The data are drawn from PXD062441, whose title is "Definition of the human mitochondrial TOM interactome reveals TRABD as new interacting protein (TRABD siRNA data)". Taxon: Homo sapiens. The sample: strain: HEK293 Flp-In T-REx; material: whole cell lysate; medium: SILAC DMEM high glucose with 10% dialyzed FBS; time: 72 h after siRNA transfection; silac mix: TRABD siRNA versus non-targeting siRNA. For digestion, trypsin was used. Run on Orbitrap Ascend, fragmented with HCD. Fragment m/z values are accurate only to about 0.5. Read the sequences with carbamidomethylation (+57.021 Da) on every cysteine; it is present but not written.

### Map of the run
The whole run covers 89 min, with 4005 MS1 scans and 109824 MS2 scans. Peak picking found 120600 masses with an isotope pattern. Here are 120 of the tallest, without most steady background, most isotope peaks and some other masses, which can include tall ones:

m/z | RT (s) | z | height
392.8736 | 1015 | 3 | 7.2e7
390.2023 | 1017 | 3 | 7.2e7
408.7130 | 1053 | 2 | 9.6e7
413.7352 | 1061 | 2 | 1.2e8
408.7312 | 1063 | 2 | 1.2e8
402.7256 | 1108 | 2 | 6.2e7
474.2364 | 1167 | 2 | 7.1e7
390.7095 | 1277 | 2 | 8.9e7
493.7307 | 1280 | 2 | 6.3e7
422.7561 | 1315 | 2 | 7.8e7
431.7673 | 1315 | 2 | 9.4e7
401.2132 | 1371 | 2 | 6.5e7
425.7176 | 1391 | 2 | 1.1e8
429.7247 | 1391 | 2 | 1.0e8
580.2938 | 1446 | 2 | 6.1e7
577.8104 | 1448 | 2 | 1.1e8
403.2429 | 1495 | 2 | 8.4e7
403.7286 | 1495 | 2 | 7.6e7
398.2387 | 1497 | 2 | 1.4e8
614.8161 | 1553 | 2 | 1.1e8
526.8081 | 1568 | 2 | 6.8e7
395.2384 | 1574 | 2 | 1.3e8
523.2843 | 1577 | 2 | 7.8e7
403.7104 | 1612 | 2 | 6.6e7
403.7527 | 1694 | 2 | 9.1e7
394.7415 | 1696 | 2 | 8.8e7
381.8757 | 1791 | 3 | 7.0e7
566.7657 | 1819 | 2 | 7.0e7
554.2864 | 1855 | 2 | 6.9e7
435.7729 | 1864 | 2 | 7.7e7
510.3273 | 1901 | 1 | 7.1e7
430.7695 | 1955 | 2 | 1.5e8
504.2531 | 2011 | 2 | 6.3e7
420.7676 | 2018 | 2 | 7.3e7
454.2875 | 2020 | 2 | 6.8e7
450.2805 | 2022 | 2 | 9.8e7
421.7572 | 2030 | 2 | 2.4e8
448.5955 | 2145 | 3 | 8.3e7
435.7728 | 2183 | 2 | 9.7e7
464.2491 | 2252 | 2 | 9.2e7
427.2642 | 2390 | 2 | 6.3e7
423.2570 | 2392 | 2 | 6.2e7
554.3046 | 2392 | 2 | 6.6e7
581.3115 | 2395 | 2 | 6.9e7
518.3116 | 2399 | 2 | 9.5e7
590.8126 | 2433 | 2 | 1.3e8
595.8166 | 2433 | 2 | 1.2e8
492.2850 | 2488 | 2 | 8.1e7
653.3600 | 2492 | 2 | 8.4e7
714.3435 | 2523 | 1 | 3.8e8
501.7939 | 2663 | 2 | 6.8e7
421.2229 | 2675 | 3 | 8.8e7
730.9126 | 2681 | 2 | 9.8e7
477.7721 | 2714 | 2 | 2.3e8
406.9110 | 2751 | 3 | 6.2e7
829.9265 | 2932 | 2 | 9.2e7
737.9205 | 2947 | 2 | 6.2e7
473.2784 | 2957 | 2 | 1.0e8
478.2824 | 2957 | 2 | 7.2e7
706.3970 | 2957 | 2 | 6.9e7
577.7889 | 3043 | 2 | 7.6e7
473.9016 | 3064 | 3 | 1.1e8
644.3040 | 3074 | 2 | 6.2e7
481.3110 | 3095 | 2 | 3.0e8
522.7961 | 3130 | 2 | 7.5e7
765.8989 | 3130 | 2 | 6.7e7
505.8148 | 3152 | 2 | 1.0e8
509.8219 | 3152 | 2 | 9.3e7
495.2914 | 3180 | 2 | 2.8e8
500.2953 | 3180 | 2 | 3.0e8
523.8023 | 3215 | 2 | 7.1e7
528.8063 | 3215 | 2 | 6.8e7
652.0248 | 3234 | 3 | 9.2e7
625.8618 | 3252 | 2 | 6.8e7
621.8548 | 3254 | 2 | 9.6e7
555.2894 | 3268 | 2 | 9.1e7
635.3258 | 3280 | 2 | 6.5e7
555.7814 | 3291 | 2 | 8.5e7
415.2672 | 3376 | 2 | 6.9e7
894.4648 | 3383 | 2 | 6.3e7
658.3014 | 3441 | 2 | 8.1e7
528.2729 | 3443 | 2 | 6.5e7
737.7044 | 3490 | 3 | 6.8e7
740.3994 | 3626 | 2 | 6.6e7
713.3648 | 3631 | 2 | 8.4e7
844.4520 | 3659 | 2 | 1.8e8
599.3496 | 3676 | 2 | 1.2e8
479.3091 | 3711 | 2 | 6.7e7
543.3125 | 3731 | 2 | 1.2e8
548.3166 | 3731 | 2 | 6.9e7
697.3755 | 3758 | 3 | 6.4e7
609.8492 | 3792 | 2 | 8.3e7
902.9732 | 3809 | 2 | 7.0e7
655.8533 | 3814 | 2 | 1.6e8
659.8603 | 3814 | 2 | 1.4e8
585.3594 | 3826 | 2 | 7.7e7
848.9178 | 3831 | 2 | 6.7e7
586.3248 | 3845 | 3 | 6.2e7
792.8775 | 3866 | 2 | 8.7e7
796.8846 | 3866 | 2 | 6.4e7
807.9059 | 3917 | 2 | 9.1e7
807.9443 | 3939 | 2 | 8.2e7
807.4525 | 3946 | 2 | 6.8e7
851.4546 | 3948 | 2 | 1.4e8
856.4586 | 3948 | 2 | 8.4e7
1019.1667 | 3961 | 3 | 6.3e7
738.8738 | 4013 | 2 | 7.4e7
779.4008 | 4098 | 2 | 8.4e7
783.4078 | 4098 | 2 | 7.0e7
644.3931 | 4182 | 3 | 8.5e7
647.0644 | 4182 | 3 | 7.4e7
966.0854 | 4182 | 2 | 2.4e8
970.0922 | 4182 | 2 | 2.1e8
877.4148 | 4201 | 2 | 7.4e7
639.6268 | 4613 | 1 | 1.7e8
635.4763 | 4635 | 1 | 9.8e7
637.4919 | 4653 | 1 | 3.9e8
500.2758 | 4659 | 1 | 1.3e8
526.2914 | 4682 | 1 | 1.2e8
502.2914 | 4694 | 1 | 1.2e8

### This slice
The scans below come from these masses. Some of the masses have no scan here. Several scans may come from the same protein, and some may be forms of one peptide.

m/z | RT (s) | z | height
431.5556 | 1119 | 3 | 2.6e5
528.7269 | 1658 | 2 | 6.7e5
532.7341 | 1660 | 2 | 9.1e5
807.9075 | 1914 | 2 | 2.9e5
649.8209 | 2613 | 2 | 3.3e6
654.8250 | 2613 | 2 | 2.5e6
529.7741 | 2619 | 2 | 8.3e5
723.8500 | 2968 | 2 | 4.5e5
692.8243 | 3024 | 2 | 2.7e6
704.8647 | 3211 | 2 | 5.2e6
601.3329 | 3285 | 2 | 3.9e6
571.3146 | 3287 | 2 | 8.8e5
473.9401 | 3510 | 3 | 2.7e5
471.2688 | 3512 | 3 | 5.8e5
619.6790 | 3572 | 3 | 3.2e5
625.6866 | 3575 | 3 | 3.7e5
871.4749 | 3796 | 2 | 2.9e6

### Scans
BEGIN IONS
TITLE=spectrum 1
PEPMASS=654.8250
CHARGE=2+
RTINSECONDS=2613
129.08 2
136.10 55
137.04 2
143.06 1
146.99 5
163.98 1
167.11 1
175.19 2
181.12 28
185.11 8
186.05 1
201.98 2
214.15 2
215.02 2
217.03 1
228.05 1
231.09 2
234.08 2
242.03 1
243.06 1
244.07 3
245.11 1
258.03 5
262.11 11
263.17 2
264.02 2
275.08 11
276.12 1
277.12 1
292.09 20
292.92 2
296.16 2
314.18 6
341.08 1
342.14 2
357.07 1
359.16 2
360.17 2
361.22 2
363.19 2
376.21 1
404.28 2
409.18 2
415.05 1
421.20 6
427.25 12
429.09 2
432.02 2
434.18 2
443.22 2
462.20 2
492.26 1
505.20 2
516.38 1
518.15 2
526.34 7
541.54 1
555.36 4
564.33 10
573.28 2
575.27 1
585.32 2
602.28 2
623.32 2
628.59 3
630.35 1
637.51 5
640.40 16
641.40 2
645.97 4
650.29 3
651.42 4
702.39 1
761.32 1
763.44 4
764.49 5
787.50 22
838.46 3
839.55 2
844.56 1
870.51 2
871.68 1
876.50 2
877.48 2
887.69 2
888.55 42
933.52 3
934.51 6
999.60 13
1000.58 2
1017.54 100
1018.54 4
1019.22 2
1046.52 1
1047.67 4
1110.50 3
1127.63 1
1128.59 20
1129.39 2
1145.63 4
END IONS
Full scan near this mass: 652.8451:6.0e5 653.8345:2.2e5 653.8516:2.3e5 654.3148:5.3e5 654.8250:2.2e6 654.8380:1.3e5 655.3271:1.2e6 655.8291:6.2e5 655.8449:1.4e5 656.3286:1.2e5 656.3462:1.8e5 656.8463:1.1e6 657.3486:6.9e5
Putative peptide: YQETFNVIER[Label:13C(6)15N(4)] - almost certain
From: Delta(3,5)-Delta(2,4)-dienoyl-CoA isomerase, mitochondrial (ECH1, Q13011)
Peak annotations: y1 = 185.11 | y2 = 314.18 | y3 = 427.25 | y4 = 526.34 | y5 = 640.40 | y6 = 787.50 | y7 = 888.55 | y8 = 1017.54 | y9 = 1145.63 | y9++ = 573.28 | b2 = 292.09 | b3 = 421.20 | y2-H2O = 296.16 | y8-H2O = 999.60 | y9-NH3 = 1128.59 | y9-H2O++ = 564.33 | b2-NH3 = 275.08 | b5-H2O = 651.42 | prec-H2O++ = 645.97 | y8 iso1 = 1018.54 | y9-NH3 iso1 = 1129.39

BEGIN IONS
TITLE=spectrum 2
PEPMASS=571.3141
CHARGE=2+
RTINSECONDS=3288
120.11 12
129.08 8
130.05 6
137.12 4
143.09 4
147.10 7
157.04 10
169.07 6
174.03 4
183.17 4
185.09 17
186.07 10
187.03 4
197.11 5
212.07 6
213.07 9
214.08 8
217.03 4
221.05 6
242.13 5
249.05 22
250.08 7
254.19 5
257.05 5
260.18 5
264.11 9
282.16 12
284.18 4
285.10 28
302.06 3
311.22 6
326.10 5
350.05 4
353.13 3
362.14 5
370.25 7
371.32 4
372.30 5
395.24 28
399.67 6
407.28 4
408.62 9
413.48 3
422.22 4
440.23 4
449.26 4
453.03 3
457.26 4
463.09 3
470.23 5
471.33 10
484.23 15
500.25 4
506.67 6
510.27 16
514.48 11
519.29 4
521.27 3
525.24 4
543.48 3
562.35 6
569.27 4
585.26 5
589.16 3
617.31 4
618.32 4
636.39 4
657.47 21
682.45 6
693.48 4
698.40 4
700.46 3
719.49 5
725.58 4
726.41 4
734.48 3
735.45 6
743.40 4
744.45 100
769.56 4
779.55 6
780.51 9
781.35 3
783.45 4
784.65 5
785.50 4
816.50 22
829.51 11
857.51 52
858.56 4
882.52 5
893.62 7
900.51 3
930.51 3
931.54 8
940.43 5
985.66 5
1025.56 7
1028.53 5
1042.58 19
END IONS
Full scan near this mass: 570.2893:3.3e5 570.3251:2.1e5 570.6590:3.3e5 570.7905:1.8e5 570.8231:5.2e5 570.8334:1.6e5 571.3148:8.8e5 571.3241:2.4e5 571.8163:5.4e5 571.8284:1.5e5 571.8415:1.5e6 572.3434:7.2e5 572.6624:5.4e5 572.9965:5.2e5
Putative peptide: VGQISFDLPR[Label:13C(6)15N(4)] - almost certain
From: Mitochondrial inner membrane m-AAA protease component AFG3L2 (AFG3L2, Q9Y4W6)
Peak annotations: y1 = 185.09 | y2 = 282.16 | y3 = 395.24 | y4 = 510.27 | y5 = 657.47 | y6 = 744.45 | y7 = 857.51 | y9 = 1042.58 | b2 = 157.04 | b3 = 285.10 | y2-H2O = 264.11 | y6-H2O = 726.41 | y8-H2O++ = 484.23 | y9-NH3 = 1025.56 | b9-NH3 = 940.43 | a2 = 129.08 | a3 = 257.05 | a4 = 370.25 | imm(F) = 120.11 | y7 iso1 = 858.56

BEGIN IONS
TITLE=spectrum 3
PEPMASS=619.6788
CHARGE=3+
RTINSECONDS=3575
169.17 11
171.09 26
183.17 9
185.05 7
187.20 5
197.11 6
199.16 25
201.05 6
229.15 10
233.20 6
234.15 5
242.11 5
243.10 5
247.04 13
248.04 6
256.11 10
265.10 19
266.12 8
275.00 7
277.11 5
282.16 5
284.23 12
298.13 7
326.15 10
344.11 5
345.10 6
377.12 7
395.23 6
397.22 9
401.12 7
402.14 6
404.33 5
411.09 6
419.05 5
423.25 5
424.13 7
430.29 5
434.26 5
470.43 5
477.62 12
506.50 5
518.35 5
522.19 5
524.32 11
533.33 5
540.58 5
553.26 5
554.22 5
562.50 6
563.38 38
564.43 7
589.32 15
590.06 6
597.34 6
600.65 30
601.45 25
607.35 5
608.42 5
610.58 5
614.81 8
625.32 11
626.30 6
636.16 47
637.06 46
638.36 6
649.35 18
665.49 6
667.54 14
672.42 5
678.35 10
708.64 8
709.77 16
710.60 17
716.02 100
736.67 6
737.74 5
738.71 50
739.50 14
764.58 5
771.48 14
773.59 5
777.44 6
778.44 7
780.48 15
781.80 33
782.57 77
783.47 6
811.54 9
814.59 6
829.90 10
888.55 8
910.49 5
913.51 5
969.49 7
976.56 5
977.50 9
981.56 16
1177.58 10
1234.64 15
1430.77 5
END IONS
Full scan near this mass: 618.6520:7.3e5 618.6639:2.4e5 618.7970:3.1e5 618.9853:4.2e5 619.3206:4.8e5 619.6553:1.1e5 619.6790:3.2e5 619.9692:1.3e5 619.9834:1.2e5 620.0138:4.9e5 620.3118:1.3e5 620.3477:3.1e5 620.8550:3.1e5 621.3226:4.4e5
Putative peptide: VVVEPVGPVGFKPETFR - almost certain
From: Large ribosomal subunit protein mL37 (MRPL37, Q9BZE1)
Peak annotations: y3 = 423.25 | y5 = 649.35 | y8 = 981.56 | y10 = 1177.58 | y10++ = 589.32 | y11 = 1234.64 | y12++ = 667.54 | y13 = 1430.77 | y13++ = 716.02 | y13+++ = 477.62 | y14++ = 780.48 | y15++ = 829.90 | b2 = 199.16 | b3 = 298.13 | b5 = 524.32 | y14-H2O++ = 771.48 | a2 = 171.09

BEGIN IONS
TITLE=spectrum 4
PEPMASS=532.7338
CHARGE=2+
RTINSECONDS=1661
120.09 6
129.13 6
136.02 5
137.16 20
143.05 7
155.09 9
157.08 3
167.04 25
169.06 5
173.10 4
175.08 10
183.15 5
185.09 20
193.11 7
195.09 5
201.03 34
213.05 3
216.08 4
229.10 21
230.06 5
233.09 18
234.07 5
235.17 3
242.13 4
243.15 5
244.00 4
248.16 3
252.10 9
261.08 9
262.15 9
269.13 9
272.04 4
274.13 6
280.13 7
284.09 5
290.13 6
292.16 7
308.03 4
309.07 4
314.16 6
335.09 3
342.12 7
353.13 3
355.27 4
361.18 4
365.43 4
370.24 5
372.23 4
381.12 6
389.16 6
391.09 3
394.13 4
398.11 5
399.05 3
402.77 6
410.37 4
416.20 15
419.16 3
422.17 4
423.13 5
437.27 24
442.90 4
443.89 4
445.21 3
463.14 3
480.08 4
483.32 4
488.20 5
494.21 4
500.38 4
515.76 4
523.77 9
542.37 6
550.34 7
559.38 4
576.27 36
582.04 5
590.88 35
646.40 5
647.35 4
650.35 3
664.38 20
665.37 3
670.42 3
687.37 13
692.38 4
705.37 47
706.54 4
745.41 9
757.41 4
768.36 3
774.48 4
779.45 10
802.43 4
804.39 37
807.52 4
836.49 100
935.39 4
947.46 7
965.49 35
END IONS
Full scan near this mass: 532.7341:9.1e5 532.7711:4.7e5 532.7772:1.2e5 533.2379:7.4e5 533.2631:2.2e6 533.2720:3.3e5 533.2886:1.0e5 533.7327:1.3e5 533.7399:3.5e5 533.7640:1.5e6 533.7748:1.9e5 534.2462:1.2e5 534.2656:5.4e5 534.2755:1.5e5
Putative peptide: EMVECFNK[Label:13C(6)15N(2)] - almost certain
From: Delta(3,5)-Delta(2,4)-dienoyl-CoA isomerase, mitochondrial (ECH1, Q13011)
Peak annotations: y1 = 155.09 | y2 = 269.13 | y3 = 416.20 | y4 = 576.27 | y5 = 705.37 | y6 = 804.39 | y7 = 935.39 | b2 = 261.08 | y1-H2O = 137.16 | y2-NH3 = 252.10 | y5-H2O = 687.37 | b2-H2O = 243.15 | b3-H2O = 342.12 | a2 = 233.09 | prec-H2O++ = 523.77 | imm(F) = 120.09 | y5 iso1 = 706.54

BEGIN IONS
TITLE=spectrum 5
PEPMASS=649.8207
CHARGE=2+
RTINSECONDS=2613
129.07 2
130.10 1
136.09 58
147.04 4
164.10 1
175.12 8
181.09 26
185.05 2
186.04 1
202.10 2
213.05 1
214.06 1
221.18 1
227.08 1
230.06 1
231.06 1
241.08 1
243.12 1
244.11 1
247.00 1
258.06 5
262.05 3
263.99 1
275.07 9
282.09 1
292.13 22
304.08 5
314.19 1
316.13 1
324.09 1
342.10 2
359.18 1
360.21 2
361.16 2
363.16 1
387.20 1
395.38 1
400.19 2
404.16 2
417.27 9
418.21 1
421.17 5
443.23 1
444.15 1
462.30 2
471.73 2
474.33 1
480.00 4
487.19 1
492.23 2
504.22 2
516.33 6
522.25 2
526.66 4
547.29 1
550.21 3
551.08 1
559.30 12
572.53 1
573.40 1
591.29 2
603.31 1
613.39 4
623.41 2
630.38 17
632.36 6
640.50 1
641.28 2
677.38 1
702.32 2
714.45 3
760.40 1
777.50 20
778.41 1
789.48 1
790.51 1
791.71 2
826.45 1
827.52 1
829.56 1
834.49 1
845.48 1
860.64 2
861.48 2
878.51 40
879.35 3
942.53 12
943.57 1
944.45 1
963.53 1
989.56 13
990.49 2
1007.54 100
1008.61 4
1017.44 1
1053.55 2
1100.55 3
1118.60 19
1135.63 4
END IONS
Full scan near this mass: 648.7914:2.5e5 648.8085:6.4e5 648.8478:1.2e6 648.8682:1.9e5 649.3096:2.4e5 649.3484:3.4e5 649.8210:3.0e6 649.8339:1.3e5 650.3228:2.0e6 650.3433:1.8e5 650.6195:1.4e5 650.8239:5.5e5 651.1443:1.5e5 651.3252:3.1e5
Relative to scan 1, the neutral mass is about 10.01 Da lighter. Recurring here: scan 1's b2 and b3. Shifted by that mass: that scan's y1 to 175.12, y2 to 304.08, y3 to 417.27, y4 to 516.33, y5 to 630.38.
Putative peptide: YQETFNVIER - almost certain
From: Delta(3,5)-Delta(2,4)-dienoyl-CoA isomerase, mitochondrial (ECH1, Q13011)
Peak annotations: y1 = 175.12 | y2 = 304.08 | y3 = 417.27 | y4 = 516.33 | y5 = 630.38 | y6 = 777.50 | y7 = 878.51 | y8 = 1007.54 | y9 = 1135.63 | b2 = 292.13 | b3 = 421.17 | y5-NH3 = 613.39 | y8-H2O = 989.56 | y9-NH3 = 1118.60 | y9-H2O++ = 559.30 | b2-NH3 = 275.07 | y3 iso1 = 418.21 | y6 iso1 = 778.41 | y7 iso1 = 879.35 | y8 iso1 = 1008.61

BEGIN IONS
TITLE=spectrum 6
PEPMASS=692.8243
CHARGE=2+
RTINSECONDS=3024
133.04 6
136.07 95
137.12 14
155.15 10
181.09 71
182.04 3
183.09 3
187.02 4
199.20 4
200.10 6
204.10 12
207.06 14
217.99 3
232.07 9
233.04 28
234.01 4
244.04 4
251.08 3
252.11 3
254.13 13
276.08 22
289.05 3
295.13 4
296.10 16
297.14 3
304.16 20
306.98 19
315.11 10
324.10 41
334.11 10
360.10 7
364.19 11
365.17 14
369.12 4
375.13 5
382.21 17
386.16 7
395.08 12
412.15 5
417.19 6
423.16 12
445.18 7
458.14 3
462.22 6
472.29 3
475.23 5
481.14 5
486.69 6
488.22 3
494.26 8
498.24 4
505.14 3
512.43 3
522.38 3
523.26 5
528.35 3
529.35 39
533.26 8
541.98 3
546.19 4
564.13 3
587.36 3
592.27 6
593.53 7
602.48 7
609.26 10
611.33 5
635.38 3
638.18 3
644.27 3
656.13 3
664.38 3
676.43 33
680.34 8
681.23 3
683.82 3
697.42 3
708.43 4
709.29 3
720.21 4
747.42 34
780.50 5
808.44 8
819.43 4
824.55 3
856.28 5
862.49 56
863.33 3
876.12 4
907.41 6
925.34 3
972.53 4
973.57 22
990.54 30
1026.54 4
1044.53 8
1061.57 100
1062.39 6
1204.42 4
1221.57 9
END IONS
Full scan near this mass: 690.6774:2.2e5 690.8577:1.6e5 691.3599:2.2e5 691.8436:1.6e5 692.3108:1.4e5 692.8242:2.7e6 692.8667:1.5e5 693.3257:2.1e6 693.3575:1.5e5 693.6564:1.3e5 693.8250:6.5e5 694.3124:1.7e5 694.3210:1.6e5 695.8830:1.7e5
Putative peptide: YCAQDAFFQVK[Label:13C(6)15N(2)] - almost certain
From: Delta(3,5)-Delta(2,4)-dienoyl-CoA isomerase, mitochondrial (ECH1, Q13011)
Peak annotations: y1 = 155.15 | y2 = 254.13 | y3 = 382.21 | y4 = 529.35 | y5 = 676.43 | y6 = 747.42 | y7 = 862.49 | y8 = 990.54 | y9 = 1061.57 | y10 = 1221.57 | y10++ = 611.33 | b2 = 324.10 | b3 = 395.08 | b4 = 523.26 | b5 = 638.18 | b6 = 709.29 | b7 = 856.28 | y3-H2O = 364.19 | y3-NH3 = 365.17 | y8-H2O = 972.53 | y8-NH3 = 973.57 | y9-NH3 = 1044.53 | b4-H2O = 505.14 | a2 = 296.10 | y7 iso1 = 863.33 | y9 iso1 = 1062.39

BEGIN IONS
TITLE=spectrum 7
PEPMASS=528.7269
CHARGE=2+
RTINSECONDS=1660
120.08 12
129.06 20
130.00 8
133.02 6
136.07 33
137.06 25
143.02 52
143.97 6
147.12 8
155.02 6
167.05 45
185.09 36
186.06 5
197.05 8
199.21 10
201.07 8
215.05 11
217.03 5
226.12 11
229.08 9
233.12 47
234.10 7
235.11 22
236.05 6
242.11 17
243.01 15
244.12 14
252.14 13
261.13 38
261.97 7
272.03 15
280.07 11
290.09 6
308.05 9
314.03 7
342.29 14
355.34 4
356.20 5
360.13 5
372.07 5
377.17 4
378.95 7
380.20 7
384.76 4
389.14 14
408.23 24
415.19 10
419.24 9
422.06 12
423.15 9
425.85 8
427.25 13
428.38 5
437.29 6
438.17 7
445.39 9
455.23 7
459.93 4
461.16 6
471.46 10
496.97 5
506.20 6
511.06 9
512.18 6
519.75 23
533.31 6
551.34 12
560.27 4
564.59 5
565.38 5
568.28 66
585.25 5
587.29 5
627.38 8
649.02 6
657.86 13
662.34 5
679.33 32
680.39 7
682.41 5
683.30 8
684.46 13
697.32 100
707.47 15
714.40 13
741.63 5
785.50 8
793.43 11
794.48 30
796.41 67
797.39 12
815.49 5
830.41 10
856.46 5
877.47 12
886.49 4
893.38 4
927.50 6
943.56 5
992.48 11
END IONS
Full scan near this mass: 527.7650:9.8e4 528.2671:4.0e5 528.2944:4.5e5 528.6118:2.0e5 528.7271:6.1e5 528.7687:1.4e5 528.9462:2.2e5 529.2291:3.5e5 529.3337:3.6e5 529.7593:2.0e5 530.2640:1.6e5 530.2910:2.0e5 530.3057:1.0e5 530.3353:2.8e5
Relative to scan 4, this peptide measures about 8.01 Da lighter. Shifted by that mass: that scan's y1 to 147.12, y3 to 408.23, y4 to 568.28, y5 to 697.32, y6 to 796.41.
Putative peptide: EMVECFNK - almost certain
From: Delta(3,5)-Delta(2,4)-dienoyl-CoA isomerase, mitochondrial (ECH1, Q13011)
Peak annotations: y1 = 147.12 | y3 = 408.23 | y4 = 568.28 | y5 = 697.32 | y6 = 796.41 | y7 = 927.50 | b3 = 360.13 | y1-H2O = 129.06 | b7-NH3 = 893.38 | a2 = 233.12 | y2 or b2 = 261.13 | prec-H2O++ = 519.75 | imm(F) = 120.08 | y6 iso1 = 797.39

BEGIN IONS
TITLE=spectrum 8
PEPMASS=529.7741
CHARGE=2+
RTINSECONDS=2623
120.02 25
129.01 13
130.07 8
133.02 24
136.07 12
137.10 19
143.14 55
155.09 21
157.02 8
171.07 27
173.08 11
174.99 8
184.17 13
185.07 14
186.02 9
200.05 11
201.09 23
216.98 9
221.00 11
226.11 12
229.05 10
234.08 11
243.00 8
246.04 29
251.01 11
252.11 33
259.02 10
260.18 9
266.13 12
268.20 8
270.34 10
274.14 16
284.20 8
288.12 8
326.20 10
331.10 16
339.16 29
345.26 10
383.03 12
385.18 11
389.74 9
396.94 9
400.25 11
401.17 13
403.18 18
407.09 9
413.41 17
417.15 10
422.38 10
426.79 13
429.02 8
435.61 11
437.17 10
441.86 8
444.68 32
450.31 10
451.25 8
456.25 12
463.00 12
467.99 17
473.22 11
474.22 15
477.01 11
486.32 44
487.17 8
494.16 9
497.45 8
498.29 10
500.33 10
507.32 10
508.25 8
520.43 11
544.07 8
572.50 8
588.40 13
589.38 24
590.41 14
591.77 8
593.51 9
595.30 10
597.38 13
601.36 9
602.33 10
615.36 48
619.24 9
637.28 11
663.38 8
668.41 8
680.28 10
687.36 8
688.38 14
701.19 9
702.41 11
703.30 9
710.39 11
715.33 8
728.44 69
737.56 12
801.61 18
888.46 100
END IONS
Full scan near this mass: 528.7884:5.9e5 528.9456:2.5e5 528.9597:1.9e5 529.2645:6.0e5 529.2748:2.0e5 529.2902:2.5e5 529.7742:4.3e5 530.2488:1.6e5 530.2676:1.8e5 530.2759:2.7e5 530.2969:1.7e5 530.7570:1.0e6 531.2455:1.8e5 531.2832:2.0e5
Putative peptide: AVCLEFSPK[Label:13C(6)15N(2)] - almost certain
From: Eukaryotic translation initiation factor 2A (EIF2A, Q9BY44)
Peak annotations: y1 = 155.09 | y2 = 252.11 | y3 = 339.16 | y4 = 486.32 | y5 = 615.36 | y6 = 728.44 | y7 = 888.46 | y7++ = 444.68 | b2 = 171.07 | b3 = 331.10 | y1-H2O = 137.10 | y6-H2O = 710.39 | a2 = 143.14 | imm(F) = 120.02 | y4 iso1 = 487.17

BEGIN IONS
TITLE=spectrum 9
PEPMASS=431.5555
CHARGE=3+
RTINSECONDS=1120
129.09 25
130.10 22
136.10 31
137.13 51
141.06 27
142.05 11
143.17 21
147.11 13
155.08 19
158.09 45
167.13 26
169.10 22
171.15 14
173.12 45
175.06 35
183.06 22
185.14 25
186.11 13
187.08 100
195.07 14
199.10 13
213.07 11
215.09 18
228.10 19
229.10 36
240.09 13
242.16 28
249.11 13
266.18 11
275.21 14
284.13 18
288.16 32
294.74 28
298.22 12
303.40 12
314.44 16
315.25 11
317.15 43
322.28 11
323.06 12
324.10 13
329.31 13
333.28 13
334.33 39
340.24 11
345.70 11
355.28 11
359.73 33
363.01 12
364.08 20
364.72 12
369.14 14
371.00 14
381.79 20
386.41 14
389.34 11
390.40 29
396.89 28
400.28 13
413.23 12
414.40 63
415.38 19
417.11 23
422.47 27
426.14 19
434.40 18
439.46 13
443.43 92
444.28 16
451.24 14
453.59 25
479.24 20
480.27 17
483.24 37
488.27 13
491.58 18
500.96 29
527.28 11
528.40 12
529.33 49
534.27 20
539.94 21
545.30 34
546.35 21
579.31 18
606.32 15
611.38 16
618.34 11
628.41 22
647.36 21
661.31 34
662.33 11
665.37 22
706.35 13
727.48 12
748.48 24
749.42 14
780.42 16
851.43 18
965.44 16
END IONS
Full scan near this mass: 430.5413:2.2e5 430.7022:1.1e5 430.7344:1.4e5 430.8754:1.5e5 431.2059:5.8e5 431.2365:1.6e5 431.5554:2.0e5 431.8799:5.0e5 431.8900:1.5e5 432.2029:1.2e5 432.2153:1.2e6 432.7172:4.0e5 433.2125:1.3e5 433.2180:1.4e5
Putative peptide: TIINADK[Label:13C(6)15N(2)]DGDGR[Label:13C(6)15N(4)] - almost certain
From: Calcineurin subunit B type 1 (PPP3R1, P63098)
Peak annotations: y1 = 185.14 | y2 = 242.16 | y4 = 414.40 | y5 = 529.33 | y6 = 665.37 | y6++ = 333.28 | y7 = 780.42 | y8 = 851.43 | y9 = 965.44 | y9++ = 483.24 | y10++ = 539.94 | b2 = 215.09 | b6 = 628.41 | a2 = 187.08 | y4 iso1 = 415.38

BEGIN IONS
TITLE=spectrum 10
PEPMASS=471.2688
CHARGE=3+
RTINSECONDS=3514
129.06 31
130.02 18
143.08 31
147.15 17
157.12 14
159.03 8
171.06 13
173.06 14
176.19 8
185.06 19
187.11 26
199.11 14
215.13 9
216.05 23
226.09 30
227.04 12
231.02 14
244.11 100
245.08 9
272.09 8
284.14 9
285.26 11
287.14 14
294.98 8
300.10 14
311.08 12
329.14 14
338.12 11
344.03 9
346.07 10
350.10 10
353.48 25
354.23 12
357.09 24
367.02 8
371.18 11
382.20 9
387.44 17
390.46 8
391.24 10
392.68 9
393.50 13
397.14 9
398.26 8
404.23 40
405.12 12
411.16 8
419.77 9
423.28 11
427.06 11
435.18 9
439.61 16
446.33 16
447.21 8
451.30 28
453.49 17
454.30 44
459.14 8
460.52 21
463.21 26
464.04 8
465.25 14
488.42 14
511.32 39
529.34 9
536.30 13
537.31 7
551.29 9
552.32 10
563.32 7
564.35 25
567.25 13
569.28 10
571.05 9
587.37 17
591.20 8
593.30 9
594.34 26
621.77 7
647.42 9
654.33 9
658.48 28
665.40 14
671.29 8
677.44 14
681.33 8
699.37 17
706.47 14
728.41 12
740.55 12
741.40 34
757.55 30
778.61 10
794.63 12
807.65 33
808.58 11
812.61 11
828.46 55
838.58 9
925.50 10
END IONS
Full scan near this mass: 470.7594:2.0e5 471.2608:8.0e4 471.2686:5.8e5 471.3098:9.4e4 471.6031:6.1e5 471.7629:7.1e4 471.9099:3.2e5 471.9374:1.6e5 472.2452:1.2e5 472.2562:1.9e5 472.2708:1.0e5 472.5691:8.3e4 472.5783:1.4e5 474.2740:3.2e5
Putative peptide: NEFTITHVLIPK - almost certain
From: STAM-binding protein (STAMBP, O95630)
Peak annotations: y1 = 147.15 | y3 = 357.09 | y5 = 569.28 | y7 = 807.65 | y7++ = 404.23 | y9++ = 511.32 | y10+++ = 390.46 | b3 = 391.24 | y1-H2O = 129.06 | y2-H2O or b2-H2O = 226.09 | y2 or b2 = 244.11 | y6 or b6 = 706.47 | y7 iso1 = 808.58

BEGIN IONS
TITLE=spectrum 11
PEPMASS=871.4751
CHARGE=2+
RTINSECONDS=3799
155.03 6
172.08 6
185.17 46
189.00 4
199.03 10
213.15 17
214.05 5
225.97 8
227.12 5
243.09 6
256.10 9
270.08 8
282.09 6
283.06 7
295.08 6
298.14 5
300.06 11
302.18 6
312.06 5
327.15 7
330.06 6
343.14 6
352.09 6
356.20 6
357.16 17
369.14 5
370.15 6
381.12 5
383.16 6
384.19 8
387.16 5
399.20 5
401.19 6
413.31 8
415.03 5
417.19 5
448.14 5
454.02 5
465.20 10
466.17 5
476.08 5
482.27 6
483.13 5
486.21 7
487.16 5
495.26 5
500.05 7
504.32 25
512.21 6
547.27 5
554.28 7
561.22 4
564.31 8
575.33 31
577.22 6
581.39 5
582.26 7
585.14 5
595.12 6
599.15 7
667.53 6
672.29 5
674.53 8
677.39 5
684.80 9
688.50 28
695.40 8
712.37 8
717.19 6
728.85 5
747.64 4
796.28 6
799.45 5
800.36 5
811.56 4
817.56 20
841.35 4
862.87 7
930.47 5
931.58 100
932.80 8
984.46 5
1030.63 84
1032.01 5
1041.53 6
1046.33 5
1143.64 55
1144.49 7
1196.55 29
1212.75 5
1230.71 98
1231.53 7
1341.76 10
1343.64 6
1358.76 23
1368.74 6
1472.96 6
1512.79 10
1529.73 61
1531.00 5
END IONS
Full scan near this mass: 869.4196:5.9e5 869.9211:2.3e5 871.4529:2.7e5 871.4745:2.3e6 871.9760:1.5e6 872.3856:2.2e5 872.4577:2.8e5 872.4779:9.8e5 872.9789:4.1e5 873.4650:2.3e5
Putative peptide: VIGNQSLVNELAFTAR[Label:13C(6)15N(4)] - almost certain
From: Delta(3,5)-Delta(2,4)-dienoyl-CoA isomerase, mitochondrial (ECH1, Q13011)
Peak annotations: y2 = 256.10 | y3 = 357.16 | y4 = 504.32 | y5 = 575.33 | y6 = 688.50 | y7 = 817.56 | y8 = 931.58 | y9 = 1030.63 | y10 = 1143.64 | y11 = 1230.71 | y12 = 1358.76 | y14 = 1529.73 | b2 = 213.15 | b3 = 270.08 | b4 = 384.19 | b5 = 512.21 | b7 = 712.37 | b8 = 811.56 | y4-H2O = 486.21 | y7-H2O = 799.45 | y7-NH3 = 800.36 | y11-H2O = 1212.75 | y12-NH3 = 1341.76 | y14-NH3 = 1512.79 | b5-NH3 = 495.26 | b6-H2O = 581.39 | b6-NH3 = 582.26 | b7-NH3 = 695.40 | b13-NH3 = 1368.74 | a4 = 356.20 | y1 or a2 = 185.17 | y10 iso1 = 1144.49 | y11 iso1 = 1231.53

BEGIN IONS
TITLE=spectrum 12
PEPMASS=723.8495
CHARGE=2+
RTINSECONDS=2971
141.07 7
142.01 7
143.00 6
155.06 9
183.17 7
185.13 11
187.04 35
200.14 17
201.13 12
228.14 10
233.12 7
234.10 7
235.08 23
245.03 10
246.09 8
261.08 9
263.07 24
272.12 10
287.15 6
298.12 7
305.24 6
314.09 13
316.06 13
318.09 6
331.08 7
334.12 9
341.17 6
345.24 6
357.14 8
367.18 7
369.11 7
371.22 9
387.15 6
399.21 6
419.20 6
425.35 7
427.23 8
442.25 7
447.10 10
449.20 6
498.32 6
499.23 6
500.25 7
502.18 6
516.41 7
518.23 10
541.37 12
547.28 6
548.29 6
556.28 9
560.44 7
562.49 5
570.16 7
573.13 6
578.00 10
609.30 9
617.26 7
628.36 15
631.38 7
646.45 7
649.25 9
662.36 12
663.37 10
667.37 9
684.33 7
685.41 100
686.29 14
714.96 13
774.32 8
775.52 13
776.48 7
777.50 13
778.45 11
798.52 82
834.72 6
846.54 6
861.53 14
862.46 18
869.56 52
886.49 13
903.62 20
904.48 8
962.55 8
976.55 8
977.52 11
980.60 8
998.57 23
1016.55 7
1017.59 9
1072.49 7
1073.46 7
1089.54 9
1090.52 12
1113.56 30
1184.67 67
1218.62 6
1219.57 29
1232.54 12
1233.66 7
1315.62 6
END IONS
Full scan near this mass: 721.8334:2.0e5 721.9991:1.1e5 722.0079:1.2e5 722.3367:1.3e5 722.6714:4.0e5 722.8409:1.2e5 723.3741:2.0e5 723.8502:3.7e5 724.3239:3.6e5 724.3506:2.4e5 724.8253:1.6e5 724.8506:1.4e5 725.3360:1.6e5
Putative peptide: MMADEALGSGLVSR[Label:13C(6)15N(4)] - almost certain
From: Delta(3,5)-Delta(2,4)-dienoyl-CoA isomerase, mitochondrial (ECH1, Q13011)
Peak annotations: y1 = 185.13 | y2 = 272.12 | y3 = 371.22 | y5 = 541.37 | y6 = 628.36 | y7 = 685.41 | y8 = 798.52 | y9 = 869.56 | y10 = 998.57 | y11 = 1113.56 | y12 = 1184.67 | y13 = 1315.62 | b2 = 263.07 | b3 = 334.12 | b4 = 449.20 | b6 = 649.25 | y7-H2O = 667.37 | y10-H2O = 980.60 | b2-H2O = 245.03 | b3-H2O = 316.06 | b6-H2O = 631.38 | a2 = 235.08 | prec-H2O++ = 714.96 | y7 iso1 = 686.29

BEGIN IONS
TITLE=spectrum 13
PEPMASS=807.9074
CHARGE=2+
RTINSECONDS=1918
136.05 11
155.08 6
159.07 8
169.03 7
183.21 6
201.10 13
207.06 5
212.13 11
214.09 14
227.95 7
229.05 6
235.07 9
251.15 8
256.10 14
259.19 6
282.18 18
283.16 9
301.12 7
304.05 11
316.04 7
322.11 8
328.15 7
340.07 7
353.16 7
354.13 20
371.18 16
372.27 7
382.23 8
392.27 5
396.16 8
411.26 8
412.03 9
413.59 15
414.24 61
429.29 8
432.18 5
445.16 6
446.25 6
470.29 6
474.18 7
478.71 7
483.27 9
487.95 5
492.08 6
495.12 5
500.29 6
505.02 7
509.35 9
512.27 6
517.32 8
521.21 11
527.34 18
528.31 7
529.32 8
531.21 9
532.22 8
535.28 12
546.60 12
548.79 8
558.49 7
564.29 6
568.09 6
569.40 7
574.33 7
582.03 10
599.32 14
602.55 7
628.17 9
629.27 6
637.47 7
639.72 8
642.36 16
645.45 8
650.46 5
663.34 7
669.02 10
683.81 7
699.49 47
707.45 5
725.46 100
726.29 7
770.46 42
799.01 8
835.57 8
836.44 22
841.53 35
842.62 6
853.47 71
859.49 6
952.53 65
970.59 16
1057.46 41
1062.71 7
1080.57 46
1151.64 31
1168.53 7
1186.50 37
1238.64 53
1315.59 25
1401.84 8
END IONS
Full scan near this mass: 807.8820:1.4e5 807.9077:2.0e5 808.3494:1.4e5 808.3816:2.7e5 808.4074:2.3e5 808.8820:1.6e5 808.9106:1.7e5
Putative peptide: AAAYSAQVQPVDGATR[Label:13C(6)15N(4)] - almost certain
From: UPF0488 protein C8orf33 (C8orf33, Q9H7E9)
Peak annotations: y4 = 414.24 | y5 = 529.32 | y7 = 725.46 | y8 = 853.47 | y9 = 952.53 | y10 = 1080.57 | y11 = 1151.64 | y12 = 1238.64 | y13 = 1401.84 | b3 = 214.09 | b6 = 535.28 | b7 = 663.34 | y4-H2O = 396.16 | y5-NH3 = 512.27 | y7-H2O = 707.45 | y8-NH3 = 836.44 | b5-H2O = 446.25 | b6-H2O = 517.32 | b7-H2O = 645.45 | prec-H2O++ = 799.01 | imm(Y) = 136.05 | y7 iso1 = 726.29

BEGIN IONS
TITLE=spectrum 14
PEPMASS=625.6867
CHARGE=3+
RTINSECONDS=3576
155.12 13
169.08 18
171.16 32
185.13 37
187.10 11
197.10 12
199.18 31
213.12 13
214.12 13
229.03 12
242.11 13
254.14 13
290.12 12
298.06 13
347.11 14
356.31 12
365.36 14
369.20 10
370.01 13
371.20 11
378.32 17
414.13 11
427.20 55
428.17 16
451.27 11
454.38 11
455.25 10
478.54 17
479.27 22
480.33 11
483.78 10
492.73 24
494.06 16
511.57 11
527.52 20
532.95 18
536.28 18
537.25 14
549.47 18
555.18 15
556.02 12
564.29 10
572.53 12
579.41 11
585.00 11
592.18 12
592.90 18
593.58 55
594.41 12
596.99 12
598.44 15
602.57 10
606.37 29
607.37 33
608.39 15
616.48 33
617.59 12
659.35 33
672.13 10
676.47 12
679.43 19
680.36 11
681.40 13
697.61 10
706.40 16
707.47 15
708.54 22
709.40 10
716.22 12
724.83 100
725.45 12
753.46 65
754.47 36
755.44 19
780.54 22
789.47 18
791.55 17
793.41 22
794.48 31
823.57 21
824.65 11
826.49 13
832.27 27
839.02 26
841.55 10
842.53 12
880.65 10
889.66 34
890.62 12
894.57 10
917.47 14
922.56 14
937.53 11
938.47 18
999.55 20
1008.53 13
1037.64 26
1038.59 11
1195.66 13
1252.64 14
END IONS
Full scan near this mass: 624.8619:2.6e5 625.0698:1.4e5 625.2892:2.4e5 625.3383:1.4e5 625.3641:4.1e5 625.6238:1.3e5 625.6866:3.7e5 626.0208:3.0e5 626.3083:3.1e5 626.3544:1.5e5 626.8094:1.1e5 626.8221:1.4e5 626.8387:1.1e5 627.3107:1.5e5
Against scan 3, the neutral mass is about 18.02 Da heavier. Shared peaks include scan 3's b2. Moved by the same mass, divided by the ion's charge: that scan's y8 to 999.55, y10 to 1195.66, y10++ to 598.44, y11 to 1252.64, y12++ to 676.47.
Putative peptide: VVVEPVGPVGFK[Label:13C(6)15N(2)]PETFR[Label:13C(6)15N(4)] - almost certain
From: Large ribosomal subunit protein mL37 (MRPL37, Q9BZE1)
Peak annotations: y1 = 185.13 | y5 = 659.35 | y8 = 999.55 | y10 = 1195.66 | y10++ = 598.44 | y11 = 1252.64 | y12++ = 676.47 | y13++ = 724.83 | y14++ = 789.47 | y15++ = 839.02 | b2 = 199.18 | b4 = 427.20 | a2 = 171.16 | b4 iso1 = 428.17

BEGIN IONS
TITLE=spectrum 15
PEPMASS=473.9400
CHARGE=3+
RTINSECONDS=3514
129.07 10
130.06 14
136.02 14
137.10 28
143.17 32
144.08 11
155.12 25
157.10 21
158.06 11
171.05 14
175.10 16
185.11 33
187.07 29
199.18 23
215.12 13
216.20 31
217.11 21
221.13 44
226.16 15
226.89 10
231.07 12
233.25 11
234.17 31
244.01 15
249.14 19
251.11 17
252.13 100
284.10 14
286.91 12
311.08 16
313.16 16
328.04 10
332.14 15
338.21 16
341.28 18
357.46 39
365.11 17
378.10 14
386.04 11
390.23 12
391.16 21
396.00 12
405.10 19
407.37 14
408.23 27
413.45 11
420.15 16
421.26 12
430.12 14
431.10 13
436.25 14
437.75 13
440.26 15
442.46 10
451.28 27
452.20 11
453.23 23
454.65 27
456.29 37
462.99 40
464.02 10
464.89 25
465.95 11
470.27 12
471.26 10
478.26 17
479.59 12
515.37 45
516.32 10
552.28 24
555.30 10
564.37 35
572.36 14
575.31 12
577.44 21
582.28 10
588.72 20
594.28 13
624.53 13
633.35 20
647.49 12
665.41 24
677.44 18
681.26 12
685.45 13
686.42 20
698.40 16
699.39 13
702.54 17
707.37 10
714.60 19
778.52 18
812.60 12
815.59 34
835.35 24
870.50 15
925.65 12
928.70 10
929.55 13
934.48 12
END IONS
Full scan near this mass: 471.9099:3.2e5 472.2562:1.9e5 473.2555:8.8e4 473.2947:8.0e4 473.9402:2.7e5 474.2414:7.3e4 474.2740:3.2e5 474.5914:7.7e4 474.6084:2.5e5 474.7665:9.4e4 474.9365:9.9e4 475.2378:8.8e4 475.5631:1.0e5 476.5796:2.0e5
Compared with scan 10, the neutral mass is about 8.01 Da heavier. The peaks in common include that scan's b3. Moved by the same mass, divided by the ion's charge: that scan's y1 to 155.12, y3 to 365.11, y5 to 577.44, y7 to 815.59, y7++ to 408.23.
Putative peptide: NEFTITHVLIPK[Label:13C(6)15N(2)] - almost certain
From: STAM-binding protein (STAMBP, O95630)
Peak annotations: y1 = 155.12 | y2 = 252.13 | y3 = 365.11 | y4 = 478.26 | y5 = 577.44 | y6 = 714.60 | y6++ = 357.46 | y7 = 815.59 | y7++ = 408.23 | y8 = 928.70 | y8++ = 464.89 | y9++ = 515.37 | b2 = 244.01 | b3 = 391.16 | b11++ = 633.35 | y2-H2O = 234.17 | b8-H2O++ = 462.99 | a2 = 216.20

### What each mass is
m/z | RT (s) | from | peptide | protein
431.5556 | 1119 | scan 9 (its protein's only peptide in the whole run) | TIINADK[Label:13C(6)15N(2)]DGDGR[Label:13C(6)15N(4)] | PPP3R1 (rests on one peptide)
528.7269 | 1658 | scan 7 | EMVECFNK | ECH1
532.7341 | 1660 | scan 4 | EMVECFNK[Label:13C(6)15N(2)] | ECH1
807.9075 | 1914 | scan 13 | AAAYSAQVQPVDGATR[Label:13C(6)15N(4)] | C8orf33
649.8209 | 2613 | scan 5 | YQETFNVIER | ECH1
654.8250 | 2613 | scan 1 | YQETFNVIER[Label:13C(6)15N(4)] | ECH1
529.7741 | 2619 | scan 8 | AVCLEFSPK[Label:13C(6)15N(2)] | EIF2A
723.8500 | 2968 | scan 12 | MMADEALGSGLVSR[Label:13C(6)15N(4)] | ECH1
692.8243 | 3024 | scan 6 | YCAQDAFFQVK[Label:13C(6)15N(2)] | ECH1
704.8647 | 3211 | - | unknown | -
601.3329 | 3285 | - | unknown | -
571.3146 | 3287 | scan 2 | VGQISFDLPR[Label:13C(6)15N(4)] | AFG3L2
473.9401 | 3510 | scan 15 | NEFTITHVLIPK[Label:13C(6)15N(2)] | STAMBP
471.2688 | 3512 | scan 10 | NEFTITHVLIPK | STAMBP
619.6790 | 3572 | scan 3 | VVVEPVGPVGFKPETFR | MRPL37
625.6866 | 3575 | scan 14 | VVVEPVGPVGFK[Label:13C(6)15N(2)]PETFR[Label:13C(6)15N(4)] | MRPL37
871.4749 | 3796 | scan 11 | VIGNQSLVNELAFTAR[Label:13C(6)15N(4)] | ECH1

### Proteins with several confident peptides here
- Scans 1, 4, 5, 6, 7, 11 and 12: 5 peptides of Delta(3,5)-Delta(2,4)-dienoyl-CoA isomerase, mitochondrial (ECH1, Q13011). These scans cover residues 88-95, 149-158, 186-196, 215-230 and 232-245 of its 328 residues.